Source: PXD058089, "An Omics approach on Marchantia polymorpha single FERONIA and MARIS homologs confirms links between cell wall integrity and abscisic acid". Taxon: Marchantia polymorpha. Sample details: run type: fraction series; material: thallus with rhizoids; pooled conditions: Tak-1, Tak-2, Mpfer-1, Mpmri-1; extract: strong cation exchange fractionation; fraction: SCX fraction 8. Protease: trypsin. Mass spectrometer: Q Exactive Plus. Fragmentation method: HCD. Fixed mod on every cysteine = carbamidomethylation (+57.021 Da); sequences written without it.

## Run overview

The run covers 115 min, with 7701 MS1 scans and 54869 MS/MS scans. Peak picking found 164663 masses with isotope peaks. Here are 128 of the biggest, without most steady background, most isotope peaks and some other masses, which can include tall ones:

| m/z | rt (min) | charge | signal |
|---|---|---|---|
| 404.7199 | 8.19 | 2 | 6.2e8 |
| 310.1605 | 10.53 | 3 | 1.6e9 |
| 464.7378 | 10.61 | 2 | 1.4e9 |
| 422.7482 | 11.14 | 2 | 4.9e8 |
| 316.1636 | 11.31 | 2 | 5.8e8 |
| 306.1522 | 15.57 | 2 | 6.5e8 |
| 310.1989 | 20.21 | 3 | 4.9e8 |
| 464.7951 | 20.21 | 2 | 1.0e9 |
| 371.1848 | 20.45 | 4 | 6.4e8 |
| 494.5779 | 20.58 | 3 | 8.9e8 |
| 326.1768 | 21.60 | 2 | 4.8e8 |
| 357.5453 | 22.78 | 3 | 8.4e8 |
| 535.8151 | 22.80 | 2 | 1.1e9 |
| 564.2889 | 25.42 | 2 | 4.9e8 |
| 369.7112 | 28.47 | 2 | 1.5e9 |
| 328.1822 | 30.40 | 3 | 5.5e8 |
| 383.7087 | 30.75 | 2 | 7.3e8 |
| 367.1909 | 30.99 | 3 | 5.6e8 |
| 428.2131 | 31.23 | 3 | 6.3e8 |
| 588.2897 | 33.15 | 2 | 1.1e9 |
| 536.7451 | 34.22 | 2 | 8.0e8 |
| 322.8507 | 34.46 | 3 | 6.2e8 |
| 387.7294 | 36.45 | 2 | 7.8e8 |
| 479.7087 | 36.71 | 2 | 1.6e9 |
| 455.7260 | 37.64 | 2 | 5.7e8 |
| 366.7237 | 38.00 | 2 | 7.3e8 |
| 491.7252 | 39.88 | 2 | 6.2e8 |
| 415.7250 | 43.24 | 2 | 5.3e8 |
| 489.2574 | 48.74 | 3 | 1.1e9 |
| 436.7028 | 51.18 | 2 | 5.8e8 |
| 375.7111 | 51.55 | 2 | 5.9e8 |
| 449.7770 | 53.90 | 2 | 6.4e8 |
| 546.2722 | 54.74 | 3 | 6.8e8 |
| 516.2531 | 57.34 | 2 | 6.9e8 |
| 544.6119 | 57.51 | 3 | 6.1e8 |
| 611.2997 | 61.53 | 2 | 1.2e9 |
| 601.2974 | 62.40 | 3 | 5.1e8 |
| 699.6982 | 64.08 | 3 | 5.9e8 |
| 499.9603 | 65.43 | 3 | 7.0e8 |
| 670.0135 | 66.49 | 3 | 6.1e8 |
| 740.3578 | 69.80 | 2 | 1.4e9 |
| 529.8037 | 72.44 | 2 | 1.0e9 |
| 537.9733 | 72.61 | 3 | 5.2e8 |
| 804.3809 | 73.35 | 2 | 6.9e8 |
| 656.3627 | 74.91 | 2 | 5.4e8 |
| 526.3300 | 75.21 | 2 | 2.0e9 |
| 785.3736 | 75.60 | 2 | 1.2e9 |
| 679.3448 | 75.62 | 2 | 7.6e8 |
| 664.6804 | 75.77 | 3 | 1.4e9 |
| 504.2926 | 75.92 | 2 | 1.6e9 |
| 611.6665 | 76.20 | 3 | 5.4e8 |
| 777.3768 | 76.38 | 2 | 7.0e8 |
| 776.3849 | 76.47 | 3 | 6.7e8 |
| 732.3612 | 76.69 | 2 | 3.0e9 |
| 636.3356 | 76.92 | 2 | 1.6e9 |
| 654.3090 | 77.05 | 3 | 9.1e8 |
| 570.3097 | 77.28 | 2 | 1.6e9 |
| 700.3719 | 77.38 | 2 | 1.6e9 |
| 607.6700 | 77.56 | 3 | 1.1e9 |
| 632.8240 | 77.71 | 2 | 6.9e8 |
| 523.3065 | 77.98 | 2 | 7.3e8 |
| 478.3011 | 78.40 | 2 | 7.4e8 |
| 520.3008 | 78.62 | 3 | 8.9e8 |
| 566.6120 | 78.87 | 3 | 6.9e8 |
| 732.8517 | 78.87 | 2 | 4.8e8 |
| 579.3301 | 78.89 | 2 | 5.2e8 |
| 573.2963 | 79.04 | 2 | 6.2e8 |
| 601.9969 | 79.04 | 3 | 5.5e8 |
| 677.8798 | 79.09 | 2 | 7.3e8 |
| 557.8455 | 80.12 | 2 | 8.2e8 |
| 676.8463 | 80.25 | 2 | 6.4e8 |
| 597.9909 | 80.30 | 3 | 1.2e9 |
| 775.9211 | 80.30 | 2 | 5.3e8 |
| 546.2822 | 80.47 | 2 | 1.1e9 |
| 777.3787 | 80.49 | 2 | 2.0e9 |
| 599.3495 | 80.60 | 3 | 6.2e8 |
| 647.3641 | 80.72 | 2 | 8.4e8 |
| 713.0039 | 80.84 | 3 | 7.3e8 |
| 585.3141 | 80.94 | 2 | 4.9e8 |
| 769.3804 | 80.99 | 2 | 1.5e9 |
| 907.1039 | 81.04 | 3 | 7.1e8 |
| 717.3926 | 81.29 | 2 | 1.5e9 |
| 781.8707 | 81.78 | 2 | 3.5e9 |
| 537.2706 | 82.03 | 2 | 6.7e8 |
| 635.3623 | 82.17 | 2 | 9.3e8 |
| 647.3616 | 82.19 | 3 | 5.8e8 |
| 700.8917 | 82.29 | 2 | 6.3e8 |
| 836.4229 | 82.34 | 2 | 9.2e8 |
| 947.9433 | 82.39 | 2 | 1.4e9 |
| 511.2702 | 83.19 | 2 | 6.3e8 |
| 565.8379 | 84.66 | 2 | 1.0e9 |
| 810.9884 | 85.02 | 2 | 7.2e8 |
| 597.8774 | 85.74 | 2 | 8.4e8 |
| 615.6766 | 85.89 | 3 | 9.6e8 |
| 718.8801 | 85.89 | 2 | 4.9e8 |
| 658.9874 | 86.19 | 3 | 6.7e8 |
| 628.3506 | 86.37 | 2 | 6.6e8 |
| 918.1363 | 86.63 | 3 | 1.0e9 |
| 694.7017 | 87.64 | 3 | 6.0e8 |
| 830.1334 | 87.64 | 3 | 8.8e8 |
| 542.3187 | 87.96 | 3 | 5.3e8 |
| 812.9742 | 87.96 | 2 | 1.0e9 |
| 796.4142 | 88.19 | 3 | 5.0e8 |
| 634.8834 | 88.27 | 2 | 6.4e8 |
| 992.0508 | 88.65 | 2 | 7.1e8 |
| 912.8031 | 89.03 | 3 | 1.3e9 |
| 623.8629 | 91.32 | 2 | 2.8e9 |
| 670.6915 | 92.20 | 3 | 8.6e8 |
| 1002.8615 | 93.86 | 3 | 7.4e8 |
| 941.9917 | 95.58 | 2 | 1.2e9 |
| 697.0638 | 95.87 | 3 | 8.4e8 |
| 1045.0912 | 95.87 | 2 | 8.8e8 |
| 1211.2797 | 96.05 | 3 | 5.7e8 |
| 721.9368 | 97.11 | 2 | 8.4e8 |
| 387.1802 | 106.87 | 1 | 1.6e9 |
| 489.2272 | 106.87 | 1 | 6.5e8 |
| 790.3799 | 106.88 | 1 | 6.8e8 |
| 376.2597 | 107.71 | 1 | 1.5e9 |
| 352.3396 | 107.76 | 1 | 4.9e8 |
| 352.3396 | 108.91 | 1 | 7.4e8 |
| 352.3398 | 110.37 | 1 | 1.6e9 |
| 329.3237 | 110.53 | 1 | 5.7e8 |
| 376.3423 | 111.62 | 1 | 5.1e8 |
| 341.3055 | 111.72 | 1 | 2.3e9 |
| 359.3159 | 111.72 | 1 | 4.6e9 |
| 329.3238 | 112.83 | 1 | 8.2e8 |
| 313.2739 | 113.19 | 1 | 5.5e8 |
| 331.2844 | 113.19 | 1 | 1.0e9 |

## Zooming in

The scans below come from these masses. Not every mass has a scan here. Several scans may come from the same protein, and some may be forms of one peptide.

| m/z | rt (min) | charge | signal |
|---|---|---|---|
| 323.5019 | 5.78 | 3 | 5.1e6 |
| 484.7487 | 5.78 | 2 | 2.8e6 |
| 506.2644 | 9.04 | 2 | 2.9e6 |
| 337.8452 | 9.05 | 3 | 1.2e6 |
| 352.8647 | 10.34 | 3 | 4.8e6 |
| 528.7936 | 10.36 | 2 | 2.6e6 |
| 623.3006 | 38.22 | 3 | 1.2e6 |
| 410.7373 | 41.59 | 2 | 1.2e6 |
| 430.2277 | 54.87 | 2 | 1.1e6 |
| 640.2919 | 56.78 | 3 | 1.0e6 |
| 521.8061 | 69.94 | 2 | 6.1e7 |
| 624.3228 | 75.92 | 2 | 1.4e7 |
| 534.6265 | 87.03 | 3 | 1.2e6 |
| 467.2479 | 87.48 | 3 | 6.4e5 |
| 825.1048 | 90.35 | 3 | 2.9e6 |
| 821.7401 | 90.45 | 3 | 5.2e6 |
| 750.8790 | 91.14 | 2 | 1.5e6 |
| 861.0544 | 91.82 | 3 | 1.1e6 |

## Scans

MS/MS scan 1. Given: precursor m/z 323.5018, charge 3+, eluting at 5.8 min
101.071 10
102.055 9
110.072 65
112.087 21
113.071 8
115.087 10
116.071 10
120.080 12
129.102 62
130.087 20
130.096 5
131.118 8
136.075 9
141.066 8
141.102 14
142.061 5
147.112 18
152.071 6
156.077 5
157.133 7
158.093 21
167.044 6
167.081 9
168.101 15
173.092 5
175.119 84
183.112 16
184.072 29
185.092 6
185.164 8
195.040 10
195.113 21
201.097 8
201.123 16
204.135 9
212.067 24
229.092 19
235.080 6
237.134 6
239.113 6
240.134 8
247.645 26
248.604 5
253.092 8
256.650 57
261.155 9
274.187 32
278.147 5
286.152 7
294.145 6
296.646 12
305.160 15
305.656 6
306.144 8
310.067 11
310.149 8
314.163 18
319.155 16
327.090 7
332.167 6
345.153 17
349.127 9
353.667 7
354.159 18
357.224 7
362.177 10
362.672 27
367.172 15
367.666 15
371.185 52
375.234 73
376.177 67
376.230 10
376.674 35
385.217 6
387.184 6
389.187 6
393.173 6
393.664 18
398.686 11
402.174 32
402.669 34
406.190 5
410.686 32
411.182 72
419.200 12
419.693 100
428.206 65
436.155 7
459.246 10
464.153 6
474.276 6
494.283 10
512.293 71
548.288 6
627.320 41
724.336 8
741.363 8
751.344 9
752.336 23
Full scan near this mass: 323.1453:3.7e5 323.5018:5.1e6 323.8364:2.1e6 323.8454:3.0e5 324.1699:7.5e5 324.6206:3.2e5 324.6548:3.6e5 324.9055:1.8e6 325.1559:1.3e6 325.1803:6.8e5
ID: INNDHTVR (99%)
Ions assigned: 110.072 = immonium H, 112.087 = immonium R-NH3, 158.093 = y1-NH3, 175.119 = y1, 183.112 = TV-H2O internal, 201.097 = NN-CO internal, 201.123 = TV internal, 229.092 = NN internal, 239.113 = HT internal, 247.645 = y4-H2O++, 253.092 = DH internal, 256.650 = y4++, 274.187 = y2, 305.160 = y5-H2O++, 314.163 = y5++, 357.224 = y3-H2O, 362.177 = y6-H2O++, 362.672 = y6-NH3++, 371.185 = y6++, 375.234 = y3, 419.200 = y7-H2O++, 419.693 = y7-NH3++, 428.206 = y7++, 494.283 = y4-H2O, 512.293 = y4, 627.320 = y5, 724.336 = y6-NH3, 741.363 = y6

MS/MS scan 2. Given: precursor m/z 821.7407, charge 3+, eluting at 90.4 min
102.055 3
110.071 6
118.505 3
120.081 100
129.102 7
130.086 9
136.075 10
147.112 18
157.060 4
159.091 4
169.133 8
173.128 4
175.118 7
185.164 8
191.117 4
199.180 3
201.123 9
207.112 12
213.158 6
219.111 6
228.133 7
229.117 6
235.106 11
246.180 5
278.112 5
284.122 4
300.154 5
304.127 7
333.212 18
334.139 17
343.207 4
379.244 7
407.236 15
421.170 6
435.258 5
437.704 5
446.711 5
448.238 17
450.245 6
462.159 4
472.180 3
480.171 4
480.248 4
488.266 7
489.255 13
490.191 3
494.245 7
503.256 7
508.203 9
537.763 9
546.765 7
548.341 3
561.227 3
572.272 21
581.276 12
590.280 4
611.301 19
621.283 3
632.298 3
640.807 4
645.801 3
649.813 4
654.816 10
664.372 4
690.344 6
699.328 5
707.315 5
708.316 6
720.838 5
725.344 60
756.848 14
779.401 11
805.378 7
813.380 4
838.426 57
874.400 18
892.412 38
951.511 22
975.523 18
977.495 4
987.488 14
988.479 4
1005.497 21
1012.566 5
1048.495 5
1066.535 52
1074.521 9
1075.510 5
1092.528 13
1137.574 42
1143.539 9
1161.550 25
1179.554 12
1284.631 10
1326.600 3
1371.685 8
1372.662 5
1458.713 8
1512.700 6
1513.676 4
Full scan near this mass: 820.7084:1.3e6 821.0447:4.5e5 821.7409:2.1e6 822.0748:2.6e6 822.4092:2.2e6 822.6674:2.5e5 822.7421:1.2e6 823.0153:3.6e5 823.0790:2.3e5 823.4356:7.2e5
ID: VLGHPADDSISSFADLLNYDSVK (99%)
Ions assigned: 110.071 = immonium H, 120.081 = immonium F, 129.102 = y1-H2O, 130.086 = y1-NH3, 136.075 = immonium Y, 147.112 = y1, 173.128 = SI-CO internal, 185.164 = a2, 191.117 = FA-CO internal, 201.123 = SI internal, 207.112 = SF-CO internal, 213.158 = b2, 219.111 = FA internal, 228.133 = LN internal, 229.117 = DL internal, 235.106 = SF internal, 246.180 = y2, 278.112 = NY internal, 284.122 = PAD internal, 300.154 = ADL internal, 333.212 = y3, 334.139 = FAD internal, 379.244 = a4, 407.236 = b4, 421.170 = SFAD internal, 437.704 = b9-H2O++, 446.711 = b9++, 448.238 = y4, 480.171 = NYDS internal, 494.245 = b10-H2O++, 503.256 = b10++, 537.763 = b11-H2O++, 546.765 = b11++, 581.276 = b12-H2O++, 590.280 = b12++, 611.301 = y5, 654.816 = b13-H2O++, 690.344 = b7, 699.328 = b14++, 708.316 = y6-NH3, 725.344 = y6, 756.848 = b15++, 805.378 = b8, 813.380 = b16++, 838.426 = y7, 874.400 = b9-H2O, 892.412 = b9, 951.511 = y8, 977.495 = a10, 987.488 = b10-H2O, 1005.497 = b10, 1066.535 = y9, 1074.521 = b11-H2O, 1092.528 = b11, 1137.574 = y10, 1161.550 = b12-H2O, 1179.554 = b12, 1284.631 = y11, 1371.685 = y12, 1458.713 = y13, 1512.700 = b15

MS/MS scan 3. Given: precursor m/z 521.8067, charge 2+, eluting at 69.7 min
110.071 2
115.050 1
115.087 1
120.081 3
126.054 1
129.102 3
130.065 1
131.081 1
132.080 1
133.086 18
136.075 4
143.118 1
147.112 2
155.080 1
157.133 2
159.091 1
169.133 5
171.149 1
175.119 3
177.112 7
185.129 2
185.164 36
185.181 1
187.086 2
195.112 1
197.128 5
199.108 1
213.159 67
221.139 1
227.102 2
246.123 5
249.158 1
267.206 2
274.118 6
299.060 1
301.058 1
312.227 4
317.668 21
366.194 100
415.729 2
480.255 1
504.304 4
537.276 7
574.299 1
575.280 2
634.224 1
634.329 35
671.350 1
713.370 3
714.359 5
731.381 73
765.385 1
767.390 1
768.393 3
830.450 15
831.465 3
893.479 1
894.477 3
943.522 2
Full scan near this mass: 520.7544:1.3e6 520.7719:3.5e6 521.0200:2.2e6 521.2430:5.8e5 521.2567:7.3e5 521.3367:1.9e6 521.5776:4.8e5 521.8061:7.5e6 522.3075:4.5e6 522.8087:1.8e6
ID: VLVPPGFGTR (99%)
Ions assigned: 120.081 = immonium F, 155.080 = PG internal, 169.133 = VP-CO internal, 175.119 = y1, 185.164 = a2, 195.112 = PP internal, 197.128 = VP internal, 213.159 = b2, 312.227 = b3, 317.668 = y6++, 366.194 = y7++, 415.729 = y8++, 480.255 = y4, 537.276 = y5, 634.329 = y6, 713.370 = y7-H2O, 714.359 = y7-NH3, 731.381 = y7, 830.450 = y8

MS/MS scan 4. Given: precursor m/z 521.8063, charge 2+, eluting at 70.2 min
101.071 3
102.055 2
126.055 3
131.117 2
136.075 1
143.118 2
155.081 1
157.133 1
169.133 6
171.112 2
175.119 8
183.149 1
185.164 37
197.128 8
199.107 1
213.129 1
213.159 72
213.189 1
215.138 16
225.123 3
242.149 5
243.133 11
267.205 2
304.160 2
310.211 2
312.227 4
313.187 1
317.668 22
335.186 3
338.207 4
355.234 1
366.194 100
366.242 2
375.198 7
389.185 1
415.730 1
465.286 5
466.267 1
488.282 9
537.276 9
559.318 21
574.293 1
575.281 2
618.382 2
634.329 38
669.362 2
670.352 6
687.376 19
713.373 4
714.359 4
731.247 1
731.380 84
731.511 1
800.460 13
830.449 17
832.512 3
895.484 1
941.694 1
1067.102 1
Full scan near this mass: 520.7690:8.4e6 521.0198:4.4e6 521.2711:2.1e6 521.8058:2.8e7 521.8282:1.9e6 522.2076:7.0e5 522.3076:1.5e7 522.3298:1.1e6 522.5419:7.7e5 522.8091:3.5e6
The same precursor as scan 3. The peaks in common include scan 3's y1, y5, y6, y6++, y7, y7++, y8 and y8++.
ID: VLVPPGFGTR (99%)
Ions assigned: 155.081 = PG internal, 169.133 = VP-CO internal, 175.119 = y1, 185.164 = a2, 197.128 = VP internal, 213.159 = b2, 310.211 = LVP internal, 312.227 = b3, 317.668 = y6++, 366.194 = y7++, 415.730 = y8++, 537.276 = y5, 634.329 = y6, 713.373 = y7-H2O, 714.359 = y7-NH3, 731.380 = y7, 830.449 = y8

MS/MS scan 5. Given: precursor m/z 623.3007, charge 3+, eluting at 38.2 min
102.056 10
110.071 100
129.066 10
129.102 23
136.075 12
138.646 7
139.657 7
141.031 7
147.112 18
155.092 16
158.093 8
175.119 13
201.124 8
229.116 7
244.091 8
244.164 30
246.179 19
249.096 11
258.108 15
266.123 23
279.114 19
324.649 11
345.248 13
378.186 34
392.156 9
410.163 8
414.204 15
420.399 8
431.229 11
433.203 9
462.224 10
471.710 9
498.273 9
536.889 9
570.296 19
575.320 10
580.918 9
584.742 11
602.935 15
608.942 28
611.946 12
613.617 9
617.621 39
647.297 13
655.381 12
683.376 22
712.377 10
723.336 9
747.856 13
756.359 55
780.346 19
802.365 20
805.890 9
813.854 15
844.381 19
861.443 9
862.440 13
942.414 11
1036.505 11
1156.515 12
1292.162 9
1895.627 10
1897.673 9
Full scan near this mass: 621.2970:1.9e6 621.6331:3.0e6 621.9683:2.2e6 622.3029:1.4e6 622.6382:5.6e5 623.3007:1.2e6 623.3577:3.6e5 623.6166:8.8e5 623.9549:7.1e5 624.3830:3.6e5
ID: RAGEVGIQDDDHLEASR (99%)
Ions assigned: 102.056 = immonium E, 110.071 = immonium H, 158.093 = y1-NH3, 175.119 = y1, 258.108 = AGE internal, 414.204 = b4, 462.224 = y4, 471.710 = y8++, 570.296 = b6, 575.320 = y5, 584.742 = y10-NH3++, 617.621 = precursor-NH3+++, 647.297 = b12++, 655.381 = a7, 683.376 = b7, 712.377 = y6, 942.414 = y8, 1156.515 = b11

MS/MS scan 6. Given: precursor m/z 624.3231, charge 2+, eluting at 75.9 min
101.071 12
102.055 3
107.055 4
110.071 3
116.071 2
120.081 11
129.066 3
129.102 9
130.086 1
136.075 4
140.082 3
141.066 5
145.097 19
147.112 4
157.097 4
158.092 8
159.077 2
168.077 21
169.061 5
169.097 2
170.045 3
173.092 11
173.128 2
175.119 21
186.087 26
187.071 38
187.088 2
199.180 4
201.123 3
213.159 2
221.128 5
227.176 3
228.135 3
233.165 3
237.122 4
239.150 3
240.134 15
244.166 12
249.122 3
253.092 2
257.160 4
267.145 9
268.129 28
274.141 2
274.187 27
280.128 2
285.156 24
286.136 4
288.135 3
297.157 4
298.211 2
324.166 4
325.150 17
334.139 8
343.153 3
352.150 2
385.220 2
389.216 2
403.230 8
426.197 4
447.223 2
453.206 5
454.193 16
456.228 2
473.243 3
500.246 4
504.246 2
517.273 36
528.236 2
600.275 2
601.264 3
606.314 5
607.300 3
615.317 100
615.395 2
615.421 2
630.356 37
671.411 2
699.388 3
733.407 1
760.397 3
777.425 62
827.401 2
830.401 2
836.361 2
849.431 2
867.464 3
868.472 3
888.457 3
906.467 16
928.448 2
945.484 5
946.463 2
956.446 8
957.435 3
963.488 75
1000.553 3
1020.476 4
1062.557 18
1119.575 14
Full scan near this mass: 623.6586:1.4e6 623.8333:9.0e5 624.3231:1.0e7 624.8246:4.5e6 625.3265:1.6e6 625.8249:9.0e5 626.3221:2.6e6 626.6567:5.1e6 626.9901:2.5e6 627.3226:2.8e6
ID: QGVGEFLNEVR (99%)
Ions assigned: 101.071 = a1, 102.055 = immonium E, 120.081 = immonium F, 129.102 = GV-CO internal, 157.097 = GV internal, 158.092 = a2, 159.077 = GE-CO internal, 168.077 = b2-H2O, 169.061 = b2-NH3, 175.119 = y1, 186.087 = b2, 187.071 = GE internal, 187.088 = b2 isotope, 228.135 = LN internal, 257.160 = a3, 267.145 = b3-H2O, 268.129 = b3-NH3, 274.187 = y2, 285.156 = b3, 324.166 = b4-H2O, 325.150 = b4-NH3, 334.139 = GEF internal, 385.220 = y3-H2O, 389.216 = y6++, 403.230 = y3, 447.223 = GEFL internal, 453.206 = b5-H2O, 454.193 = b5-NH3, 473.243 = y8-H2O++, 500.246 = y4-NH3, 504.246 = EFLN internal, 517.273 = y4, 600.275 = b6-H2O, 601.264 = b6-NH3, 615.317 = precursor-H2O++, 630.356 = y5, 760.397 = y6-NH3, 777.425 = y6, 827.401 = b8-H2O, 888.457 = y7-H2O, 906.467 = y7, 945.484 = y8-H2O, 946.463 = y8-NH3, 956.446 = b9-H2O, 957.435 = b9-NH3, 963.488 = y8, 1062.557 = y9, 1119.575 = y10

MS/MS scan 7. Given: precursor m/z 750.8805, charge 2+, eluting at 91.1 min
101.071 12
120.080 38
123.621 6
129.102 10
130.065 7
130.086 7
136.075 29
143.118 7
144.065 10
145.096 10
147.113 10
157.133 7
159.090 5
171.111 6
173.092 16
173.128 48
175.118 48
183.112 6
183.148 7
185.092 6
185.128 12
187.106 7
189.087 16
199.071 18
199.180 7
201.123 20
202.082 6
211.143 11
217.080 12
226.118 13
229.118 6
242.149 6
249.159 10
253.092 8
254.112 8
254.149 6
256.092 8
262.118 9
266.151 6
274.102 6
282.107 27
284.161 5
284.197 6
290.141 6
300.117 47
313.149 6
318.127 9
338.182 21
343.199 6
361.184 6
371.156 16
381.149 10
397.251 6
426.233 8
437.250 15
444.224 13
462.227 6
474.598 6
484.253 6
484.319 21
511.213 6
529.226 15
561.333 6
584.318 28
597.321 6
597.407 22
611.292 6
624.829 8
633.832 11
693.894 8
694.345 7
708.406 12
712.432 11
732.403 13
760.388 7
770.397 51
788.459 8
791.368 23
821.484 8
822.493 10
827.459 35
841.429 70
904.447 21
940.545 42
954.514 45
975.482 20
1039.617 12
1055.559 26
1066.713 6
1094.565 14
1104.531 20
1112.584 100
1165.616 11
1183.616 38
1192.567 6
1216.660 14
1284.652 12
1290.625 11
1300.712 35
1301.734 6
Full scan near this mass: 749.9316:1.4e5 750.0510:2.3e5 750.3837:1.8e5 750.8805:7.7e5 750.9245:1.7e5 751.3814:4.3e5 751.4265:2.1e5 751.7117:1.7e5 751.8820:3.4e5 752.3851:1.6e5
ID: DTTAGTLAWFVYR (99%)
Ions assigned: 120.080 = immonium F, 136.075 = immonium Y, 145.096 = TA-CO internal, 157.133 = LA-CO internal, 159.090 = immonium W, 173.092 = TA internal, 175.118 = y1, 185.128 = LA internal, 189.087 = a2, 199.071 = b2-H2O, 217.080 = b2, 300.117 = b3-H2O, 318.127 = b3, 338.182 = y2, 371.156 = b4-H2O, 437.250 = y3, 529.226 = b6-H2O, 584.318 = y4, 633.832 = y11-H2O++, 770.397 = y5, 841.429 = y6, 954.514 = y7, 1055.559 = y8, 1094.565 = y9-H2O, 1112.584 = y9, 1165.616 = y10-H2O, 1183.616 = y10, 1284.652 = y11

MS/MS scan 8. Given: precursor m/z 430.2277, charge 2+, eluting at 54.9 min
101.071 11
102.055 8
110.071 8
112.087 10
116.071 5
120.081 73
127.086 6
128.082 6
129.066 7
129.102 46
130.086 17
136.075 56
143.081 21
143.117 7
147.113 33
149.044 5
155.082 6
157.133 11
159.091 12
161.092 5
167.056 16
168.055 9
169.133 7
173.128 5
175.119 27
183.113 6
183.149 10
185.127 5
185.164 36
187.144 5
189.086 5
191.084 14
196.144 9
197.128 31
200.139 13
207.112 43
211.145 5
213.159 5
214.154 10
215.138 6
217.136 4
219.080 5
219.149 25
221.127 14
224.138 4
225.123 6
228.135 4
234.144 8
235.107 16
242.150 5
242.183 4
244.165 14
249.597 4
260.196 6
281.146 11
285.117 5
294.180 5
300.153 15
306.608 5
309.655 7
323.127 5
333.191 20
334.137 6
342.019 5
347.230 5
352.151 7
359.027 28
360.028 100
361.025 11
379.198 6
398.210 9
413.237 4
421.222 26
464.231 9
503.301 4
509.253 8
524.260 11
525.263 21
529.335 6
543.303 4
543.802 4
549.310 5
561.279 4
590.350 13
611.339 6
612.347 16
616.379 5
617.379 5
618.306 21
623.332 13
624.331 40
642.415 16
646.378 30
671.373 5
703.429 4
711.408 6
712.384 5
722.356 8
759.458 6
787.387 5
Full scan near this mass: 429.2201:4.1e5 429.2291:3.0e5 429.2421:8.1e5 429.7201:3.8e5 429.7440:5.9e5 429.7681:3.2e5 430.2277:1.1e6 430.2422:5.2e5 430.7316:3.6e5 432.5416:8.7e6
ID: QIGPMWK (98%)
Ions assigned: 101.071 = a1, 129.102 = y1-H2O, 130.086 = y1-NH3, 147.113 = y1, 159.091 = immonium W, 214.154 = a2, 224.138 = b2-H2O, 225.123 = b2-NH3, 242.150 = b2, 281.146 = y4++, 309.655 = y5++, 333.191 = y2, 379.198 = b4-NH3, 421.222 = precursor-H2O++, 464.231 = y3, 509.253 = b5-H2O, 561.279 = y4, 618.306 = y5

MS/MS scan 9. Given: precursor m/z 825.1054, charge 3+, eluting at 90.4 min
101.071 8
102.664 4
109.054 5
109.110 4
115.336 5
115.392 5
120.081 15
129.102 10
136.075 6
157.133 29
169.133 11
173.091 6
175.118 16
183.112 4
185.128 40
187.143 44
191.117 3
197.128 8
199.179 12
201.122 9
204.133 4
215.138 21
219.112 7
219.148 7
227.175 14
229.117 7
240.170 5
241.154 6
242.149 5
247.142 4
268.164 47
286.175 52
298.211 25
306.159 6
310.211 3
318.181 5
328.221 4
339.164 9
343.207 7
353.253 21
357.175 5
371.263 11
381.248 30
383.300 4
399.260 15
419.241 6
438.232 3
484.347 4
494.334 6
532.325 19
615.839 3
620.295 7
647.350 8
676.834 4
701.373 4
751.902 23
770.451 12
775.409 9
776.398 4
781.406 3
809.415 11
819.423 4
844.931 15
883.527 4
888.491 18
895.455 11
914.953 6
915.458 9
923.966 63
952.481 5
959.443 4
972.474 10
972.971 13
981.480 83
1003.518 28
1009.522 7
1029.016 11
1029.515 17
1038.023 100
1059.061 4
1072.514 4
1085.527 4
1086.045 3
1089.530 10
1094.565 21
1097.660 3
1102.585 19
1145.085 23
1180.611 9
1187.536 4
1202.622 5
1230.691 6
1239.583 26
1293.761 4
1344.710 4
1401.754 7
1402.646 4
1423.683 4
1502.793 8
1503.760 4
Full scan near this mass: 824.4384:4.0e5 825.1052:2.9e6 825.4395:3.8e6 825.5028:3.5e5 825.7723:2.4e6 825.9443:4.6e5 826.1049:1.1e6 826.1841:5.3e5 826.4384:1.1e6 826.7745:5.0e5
ID: LATILDGTADTGNKVDLQDLLMR (99%)
Ions assigned: 101.071 = immonium Q, 157.133 = a2, 173.091 = AT internal, 175.118 = y1, 185.128 = b2, 187.143 = TI-CO internal, 197.128 = TI-H2O internal, 199.179 = IL-CO internal, 201.122 = LD-CO internal, 215.138 = TI internal, 227.175 = IL internal, 229.117 = LD internal, 242.149 = LQ internal, 268.164 = b3-H2O, 286.175 = b3, 306.159 = y2, 310.211 = TIL-H2O internal, 328.221 = TIL internal, 357.175 = DLQ internal, 371.263 = a4, 381.248 = b4-H2O, 399.260 = b4, 419.241 = y3, 494.334 = b5-H2O, 532.325 = y4, 615.839 = y10++, 647.350 = y5, 701.373 = y12++, 751.902 = y13++, 775.409 = y6, 809.415 = y14++, 819.423 = precursor-NH3+++, 844.931 = y15++, 888.491 = y7, 895.455 = y16++, 914.953 = y17-H2O++, 915.458 = y17-NH3++, 923.966 = y17++, 972.474 = y18-H2O++, 972.971 = y18-NH3++, 981.480 = y18++, 1003.518 = y8, 1029.016 = y19-H2O++, 1029.515 = y19-NH3++, 1038.023 = y19++, 1086.045 = y20-NH3++, 1094.565 = y20++, 1102.585 = y9, 1145.085 = y21++, 1180.611 = y22++, 1230.691 = y10, 1344.710 = y11, 1401.754 = y12, 1502.793 = y13

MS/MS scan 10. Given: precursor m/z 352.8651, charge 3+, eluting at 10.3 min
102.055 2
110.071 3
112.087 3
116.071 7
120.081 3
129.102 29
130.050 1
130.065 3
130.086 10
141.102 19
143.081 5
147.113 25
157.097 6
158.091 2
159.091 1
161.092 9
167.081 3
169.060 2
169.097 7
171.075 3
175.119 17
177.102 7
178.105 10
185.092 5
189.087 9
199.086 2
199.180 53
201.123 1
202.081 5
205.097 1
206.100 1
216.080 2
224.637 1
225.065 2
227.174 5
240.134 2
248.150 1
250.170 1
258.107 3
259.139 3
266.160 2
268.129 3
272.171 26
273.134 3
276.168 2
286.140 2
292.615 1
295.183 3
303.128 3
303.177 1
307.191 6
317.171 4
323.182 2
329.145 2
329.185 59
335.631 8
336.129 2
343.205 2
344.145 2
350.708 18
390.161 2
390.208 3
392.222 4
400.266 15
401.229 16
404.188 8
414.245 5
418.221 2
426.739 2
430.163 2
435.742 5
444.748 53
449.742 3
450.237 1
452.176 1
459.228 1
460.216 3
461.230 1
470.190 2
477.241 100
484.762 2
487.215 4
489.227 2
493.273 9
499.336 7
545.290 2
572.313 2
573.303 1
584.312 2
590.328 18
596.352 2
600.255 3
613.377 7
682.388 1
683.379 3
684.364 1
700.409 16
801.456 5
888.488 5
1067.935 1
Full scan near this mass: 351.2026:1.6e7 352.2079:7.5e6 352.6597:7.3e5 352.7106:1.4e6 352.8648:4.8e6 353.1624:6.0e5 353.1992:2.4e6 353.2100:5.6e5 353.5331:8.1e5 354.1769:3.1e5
ID: APSTSNVKPR (99%)
Ions assigned: 112.087 = immonium R-NH3, 141.102 = a2, 158.091 = y1-NH3, 169.097 = b2, 175.119 = y1, 250.170 = y4++, 268.129 = PST-H2O internal, 272.171 = y2, 286.140 = PST internal, 303.128 = TSN internal, 307.191 = y5++, 329.185 = y9+++, 350.708 = y6++, 390.161 = STSN internal, 392.222 = y7-H2O++, 400.266 = y3, 401.229 = y7++, 435.742 = y8-H2O++, 444.748 = y8++, 484.762 = y9-NH3++, 487.215 = PSTSN internal, 493.273 = y9++, 499.336 = y4, 596.352 = y5-NH3, 613.377 = y5, 683.379 = y6-NH3, 700.409 = y6, 801.456 = y7, 888.488 = y8

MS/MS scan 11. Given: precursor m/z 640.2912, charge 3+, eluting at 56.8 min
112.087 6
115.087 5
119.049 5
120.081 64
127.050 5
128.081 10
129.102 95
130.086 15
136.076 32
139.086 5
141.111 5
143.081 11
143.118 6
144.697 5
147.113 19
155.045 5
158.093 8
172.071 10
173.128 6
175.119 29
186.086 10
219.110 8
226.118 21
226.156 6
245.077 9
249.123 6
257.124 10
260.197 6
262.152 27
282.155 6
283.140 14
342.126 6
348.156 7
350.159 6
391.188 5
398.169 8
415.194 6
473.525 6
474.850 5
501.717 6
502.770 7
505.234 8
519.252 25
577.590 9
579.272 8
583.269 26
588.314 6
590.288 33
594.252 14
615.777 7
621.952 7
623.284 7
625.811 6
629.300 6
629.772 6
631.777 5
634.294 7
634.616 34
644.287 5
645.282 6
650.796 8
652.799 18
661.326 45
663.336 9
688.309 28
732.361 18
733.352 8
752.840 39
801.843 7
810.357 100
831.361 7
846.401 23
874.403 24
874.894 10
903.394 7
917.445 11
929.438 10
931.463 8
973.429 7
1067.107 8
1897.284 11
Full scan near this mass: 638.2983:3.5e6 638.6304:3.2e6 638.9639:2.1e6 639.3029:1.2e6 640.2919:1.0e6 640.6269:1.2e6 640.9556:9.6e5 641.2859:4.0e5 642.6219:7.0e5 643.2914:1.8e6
ID: none found

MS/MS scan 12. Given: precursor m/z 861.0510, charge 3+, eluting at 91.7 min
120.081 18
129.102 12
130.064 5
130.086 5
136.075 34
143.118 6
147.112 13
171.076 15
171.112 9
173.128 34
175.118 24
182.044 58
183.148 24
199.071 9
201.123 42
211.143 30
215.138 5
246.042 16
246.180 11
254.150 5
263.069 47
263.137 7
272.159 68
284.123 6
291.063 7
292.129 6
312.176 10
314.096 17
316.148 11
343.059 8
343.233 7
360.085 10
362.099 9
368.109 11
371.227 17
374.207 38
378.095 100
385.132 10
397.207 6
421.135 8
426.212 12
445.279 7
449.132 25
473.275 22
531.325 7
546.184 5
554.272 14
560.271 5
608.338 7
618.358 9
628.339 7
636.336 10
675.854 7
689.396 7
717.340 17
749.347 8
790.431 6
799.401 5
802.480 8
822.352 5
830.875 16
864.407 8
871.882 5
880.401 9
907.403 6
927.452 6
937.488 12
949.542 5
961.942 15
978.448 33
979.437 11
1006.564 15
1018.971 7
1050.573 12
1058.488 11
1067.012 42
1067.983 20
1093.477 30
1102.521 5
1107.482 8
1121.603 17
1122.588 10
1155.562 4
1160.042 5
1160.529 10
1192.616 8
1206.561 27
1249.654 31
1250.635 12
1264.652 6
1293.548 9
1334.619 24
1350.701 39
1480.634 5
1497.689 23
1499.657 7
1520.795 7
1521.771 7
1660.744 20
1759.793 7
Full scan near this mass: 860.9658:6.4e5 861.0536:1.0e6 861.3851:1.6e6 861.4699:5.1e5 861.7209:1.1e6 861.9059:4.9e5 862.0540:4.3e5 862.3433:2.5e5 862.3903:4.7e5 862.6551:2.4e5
ID: DM[Oxidation]DAPIYVYYQLDNFYQNHR (99%)
Ions assigned: 120.081 = immonium F, 136.075 = immonium Y, 175.118 = y1, 183.148 = PI-CO internal, 199.071 = b2-CH4SO, 211.143 = PI internal, 263.069 = b2, 263.137 = YV internal, 284.123 = DAP internal, 292.129 = YQ internal, 312.176 = y2, 314.096 = b3-CH4SO, 360.085 = b3-H2O, 374.207 = PIY internal, 378.095 = b3, 385.132 = b4-CH4SO, 397.207 = DAPI internal, 421.135 = a4, 449.132 = b4, 473.275 = PIYV internal, 546.184 = b5, 554.272 = y4, 636.336 = PIYVY internal, 717.340 = y5, 749.347 = y11++, 799.401 = PIYVYY internal, 830.875 = y12++, 864.407 = y6, 961.942 = y14++, 978.448 = y7, 1058.488 = y16-NH3++, 1067.012 = y16++, 1093.477 = y8, 1102.521 = y17++, 1160.042 = y18++, 1206.561 = y9, 1334.619 = y10, 1497.689 = y11, 1660.744 = y12

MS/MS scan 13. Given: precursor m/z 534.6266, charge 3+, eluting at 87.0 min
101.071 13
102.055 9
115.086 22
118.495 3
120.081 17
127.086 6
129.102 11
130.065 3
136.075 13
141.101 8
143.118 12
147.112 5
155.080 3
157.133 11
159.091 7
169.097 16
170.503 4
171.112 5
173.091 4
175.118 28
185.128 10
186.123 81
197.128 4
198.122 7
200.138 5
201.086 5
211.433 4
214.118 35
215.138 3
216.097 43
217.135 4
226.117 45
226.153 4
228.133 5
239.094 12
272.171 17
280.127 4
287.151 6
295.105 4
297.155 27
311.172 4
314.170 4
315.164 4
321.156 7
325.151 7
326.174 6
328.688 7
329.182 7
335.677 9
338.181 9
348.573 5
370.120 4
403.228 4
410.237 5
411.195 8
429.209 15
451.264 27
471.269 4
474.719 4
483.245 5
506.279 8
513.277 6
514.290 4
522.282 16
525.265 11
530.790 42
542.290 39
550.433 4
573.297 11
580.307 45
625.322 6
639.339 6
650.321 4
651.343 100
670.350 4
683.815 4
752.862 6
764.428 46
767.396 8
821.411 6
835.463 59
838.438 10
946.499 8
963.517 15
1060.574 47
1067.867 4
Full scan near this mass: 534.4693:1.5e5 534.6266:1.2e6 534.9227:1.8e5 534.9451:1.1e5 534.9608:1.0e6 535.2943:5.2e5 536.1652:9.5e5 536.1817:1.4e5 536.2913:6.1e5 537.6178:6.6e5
ID: NVTNIPQALAEIYR (99%)
Ions assigned: 101.071 = immonium Q, 102.055 = immonium E, 136.075 = immonium Y, 157.133 = AL-CO internal, 173.091 = AE-CO internal, 175.118 = y1, 185.128 = AL internal, 186.123 = a2, 198.122 = PQ-CO internal, 200.138 = NI-CO internal, 201.086 = AE internal, 214.118 = b2, 216.097 = TN internal, 226.117 = PQ internal, 228.133 = NI internal, 297.155 = b3-H2O, 311.172 = TNI-H2O internal, 314.170 = LAE internal, 315.164 = b3, 321.156 = y2-NH3, 326.174 = y5++, 329.182 = TNI internal, 338.181 = y2, 410.237 = IPQA internal, 411.195 = b4-H2O, 429.209 = b4, 451.264 = y3, 522.282 = y9-NH3++, 525.265 = b5-NH3, 530.790 = y9++, 542.290 = b5, 580.307 = y4, 639.339 = b6, 651.343 = y5, 764.428 = y6, 767.396 = b7, 821.411 = b8-NH3, 835.463 = y7, 838.438 = b8, 946.499 = y8-NH3, 963.517 = y8, 1060.574 = y9

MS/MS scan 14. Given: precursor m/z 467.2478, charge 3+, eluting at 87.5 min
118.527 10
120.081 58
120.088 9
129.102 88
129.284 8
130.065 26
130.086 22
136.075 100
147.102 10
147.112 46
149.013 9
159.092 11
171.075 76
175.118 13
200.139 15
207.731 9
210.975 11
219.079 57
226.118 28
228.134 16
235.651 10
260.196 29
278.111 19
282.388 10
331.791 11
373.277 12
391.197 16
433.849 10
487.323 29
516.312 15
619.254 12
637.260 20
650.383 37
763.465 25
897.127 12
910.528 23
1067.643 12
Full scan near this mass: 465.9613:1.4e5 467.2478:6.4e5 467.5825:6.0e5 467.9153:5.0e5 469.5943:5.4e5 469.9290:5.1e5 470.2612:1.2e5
ID: DMDKFLYNIIK (99%)
Ions assigned: 120.081 = immonium F, 129.102 = y1-H2O, 130.086 = y1-NH3, 136.075 = immonium Y, 147.112 = y1, 200.139 = NI-CO internal, 219.079 = a2, 228.134 = NI internal, 235.651 = y4-NH3++, 260.196 = y2, 278.111 = YN internal, 373.277 = y3, 391.197 = DKF internal, 487.323 = y4, 619.254 = b5-H2O, 637.260 = b5, 650.383 = y5, 763.465 = y6, 910.528 = y7

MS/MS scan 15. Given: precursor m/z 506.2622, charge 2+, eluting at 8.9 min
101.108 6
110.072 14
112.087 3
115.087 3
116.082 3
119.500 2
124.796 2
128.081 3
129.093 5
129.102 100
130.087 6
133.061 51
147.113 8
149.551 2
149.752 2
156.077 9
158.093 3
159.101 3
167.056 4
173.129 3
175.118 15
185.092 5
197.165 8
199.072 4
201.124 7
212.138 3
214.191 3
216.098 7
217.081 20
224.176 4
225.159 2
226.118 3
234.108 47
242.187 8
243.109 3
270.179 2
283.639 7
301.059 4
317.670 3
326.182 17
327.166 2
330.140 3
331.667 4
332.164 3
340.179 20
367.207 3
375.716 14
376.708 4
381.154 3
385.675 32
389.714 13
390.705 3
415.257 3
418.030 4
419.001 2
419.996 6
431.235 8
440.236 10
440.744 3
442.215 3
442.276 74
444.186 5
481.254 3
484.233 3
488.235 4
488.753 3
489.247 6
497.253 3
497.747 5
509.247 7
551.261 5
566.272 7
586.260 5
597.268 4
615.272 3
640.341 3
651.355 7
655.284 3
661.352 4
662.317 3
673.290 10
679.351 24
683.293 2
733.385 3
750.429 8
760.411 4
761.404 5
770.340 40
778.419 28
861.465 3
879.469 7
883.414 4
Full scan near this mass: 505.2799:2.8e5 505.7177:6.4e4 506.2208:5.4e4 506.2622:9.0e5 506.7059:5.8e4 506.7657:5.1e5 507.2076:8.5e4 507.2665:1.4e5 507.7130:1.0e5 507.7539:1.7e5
ID: KIPSAANSSH (99%)
Ions assigned: 101.108 = a1, 110.072 = immonium H, 156.077 = y1, 214.191 = a2, 224.176 = b2-H2O, 225.159 = b2-NH3, 242.187 = b2, 243.109 = y2, 330.140 = y3, 385.675 = y8++, 442.215 = y9++, 444.186 = y4, 497.253 = precursor-H2O++, 497.747 = precursor-NH3++, 586.260 = y6, 655.284 = y7-H2O, 673.290 = y7, 770.340 = y8, 883.414 = y9

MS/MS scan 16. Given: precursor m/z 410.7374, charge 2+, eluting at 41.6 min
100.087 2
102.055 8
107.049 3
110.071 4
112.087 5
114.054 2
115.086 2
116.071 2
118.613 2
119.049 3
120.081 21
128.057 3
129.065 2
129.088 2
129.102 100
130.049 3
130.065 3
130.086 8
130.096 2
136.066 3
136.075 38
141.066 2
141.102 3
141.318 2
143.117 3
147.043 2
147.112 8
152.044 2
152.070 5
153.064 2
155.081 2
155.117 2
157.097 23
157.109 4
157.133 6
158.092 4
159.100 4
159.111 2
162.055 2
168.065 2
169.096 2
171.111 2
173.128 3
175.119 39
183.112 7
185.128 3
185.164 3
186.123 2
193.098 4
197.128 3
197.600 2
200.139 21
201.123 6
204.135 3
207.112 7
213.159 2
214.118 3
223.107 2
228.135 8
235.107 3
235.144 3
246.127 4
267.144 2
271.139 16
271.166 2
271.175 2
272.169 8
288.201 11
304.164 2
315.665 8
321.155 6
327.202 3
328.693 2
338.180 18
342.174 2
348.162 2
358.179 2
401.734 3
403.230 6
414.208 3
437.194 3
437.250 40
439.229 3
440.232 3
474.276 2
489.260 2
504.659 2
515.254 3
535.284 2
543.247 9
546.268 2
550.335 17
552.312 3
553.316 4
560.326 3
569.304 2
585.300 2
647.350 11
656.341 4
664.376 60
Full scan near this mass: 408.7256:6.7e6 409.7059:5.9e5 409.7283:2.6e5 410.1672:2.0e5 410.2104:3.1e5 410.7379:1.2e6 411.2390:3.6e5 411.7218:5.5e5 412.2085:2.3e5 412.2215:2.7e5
ID: GVNIVYR (98%)
Ions assigned: 112.087 = immonium R-NH3, 129.102 = a2, 136.075 = immonium Y, 157.097 = b2, 157.109 = y1-H2O, 158.092 = y1-NH3, 175.119 = y1, 185.164 = IV-CO internal, 186.123 = VN-CO internal, 200.139 = NI-CO internal, 213.159 = IV internal, 214.118 = VN internal, 228.135 = NI internal, 271.139 = b3, 321.155 = y2-NH3, 327.202 = VNI internal, 338.180 = y2, 401.734 = precursor-H2O++, 437.250 = y3, 550.335 = y4, 647.350 = y5-NH3, 664.376 = y5

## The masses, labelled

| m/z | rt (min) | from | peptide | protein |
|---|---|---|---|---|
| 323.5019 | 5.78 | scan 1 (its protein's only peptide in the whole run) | INNDHTVR | Myosin motor domain-containing protein (A0AAF6B3Z5) (rests on one peptide) |
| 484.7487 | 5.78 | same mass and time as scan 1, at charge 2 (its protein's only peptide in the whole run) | INNDHTVR | Myosin motor domain-containing protein (A0AAF6B3Z5) (rests on one peptide) |
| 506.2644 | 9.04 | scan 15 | KIPSAANSSH | ALA-interacting subunit (A0AAF6BZC4) |
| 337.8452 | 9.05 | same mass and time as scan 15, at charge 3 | KIPSAANSSH | ALA-interacting subunit (A0AAF6BZC4) |
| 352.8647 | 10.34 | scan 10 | APSTSNVKPR | RNA-binding S4 domain-containing protein (A0A176VVI9) |
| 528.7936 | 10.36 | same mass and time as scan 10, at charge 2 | APSTSNVKPR | RNA-binding S4 domain-containing protein (A0A176VVI9) |
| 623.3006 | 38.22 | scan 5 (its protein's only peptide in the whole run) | RAGEVGIQDDDHLEASR | gluconokinase (A0A176WDM6) (rests on one peptide) |
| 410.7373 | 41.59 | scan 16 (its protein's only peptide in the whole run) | GVNIVYR | Glycosyltransferase 2-like domain-containing protein (A0A176VR72) (rests on one peptide) |
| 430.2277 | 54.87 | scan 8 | QIGPMWK | Cytochrome P450 (A0A176VG55) |
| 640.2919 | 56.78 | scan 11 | unassigned | - |
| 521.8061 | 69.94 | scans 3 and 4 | VLVPPGFGTR | FAS1 domain-containing protein (A0A176W425) |
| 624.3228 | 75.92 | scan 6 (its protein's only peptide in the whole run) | QGVGEFLNEVR | Protein kinase domain-containing protein (A0A176W6P8) (rests on one peptide) |
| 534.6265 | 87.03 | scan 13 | NVTNIPQALAEIYR | MENG |
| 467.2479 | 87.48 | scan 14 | DMDKFLYNIIK | Cytochrome P450 (A0A176VG55) |
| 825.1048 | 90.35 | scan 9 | LATILDGTADTGNKVDLQDLLMR | Cytochrome P450 (A0A176VG55) |
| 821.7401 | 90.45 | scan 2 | VLGHPADDSISSFADLLNYDSVK | Cytochrome P450 (A0A176VG55) |
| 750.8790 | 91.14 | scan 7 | DTTAGTLAWFVYR | Cytochrome P450 (A0A176VG55) |
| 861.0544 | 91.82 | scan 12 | DM[Oxidation]DAPIYVYYQLDNFYQNHR | ALA-interacting subunit (A0AAF6BZC4) |

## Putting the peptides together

- Scans 2, 7, 8, 9 and 14: 5 peptides of Cytochrome P450 (AXG93_4273s1290, A0A176VG55). These scans cover residues 157-179, 221-227, 246-256, 309-321 and 339-361 of its 509 residues.
- Scans 12 and 15: 2 peptides of ALA-interacting subunit (Mp_7g13890, A0AAF6BZC4). These scans cover residues 114-133 and 352-361 of its 361 residues.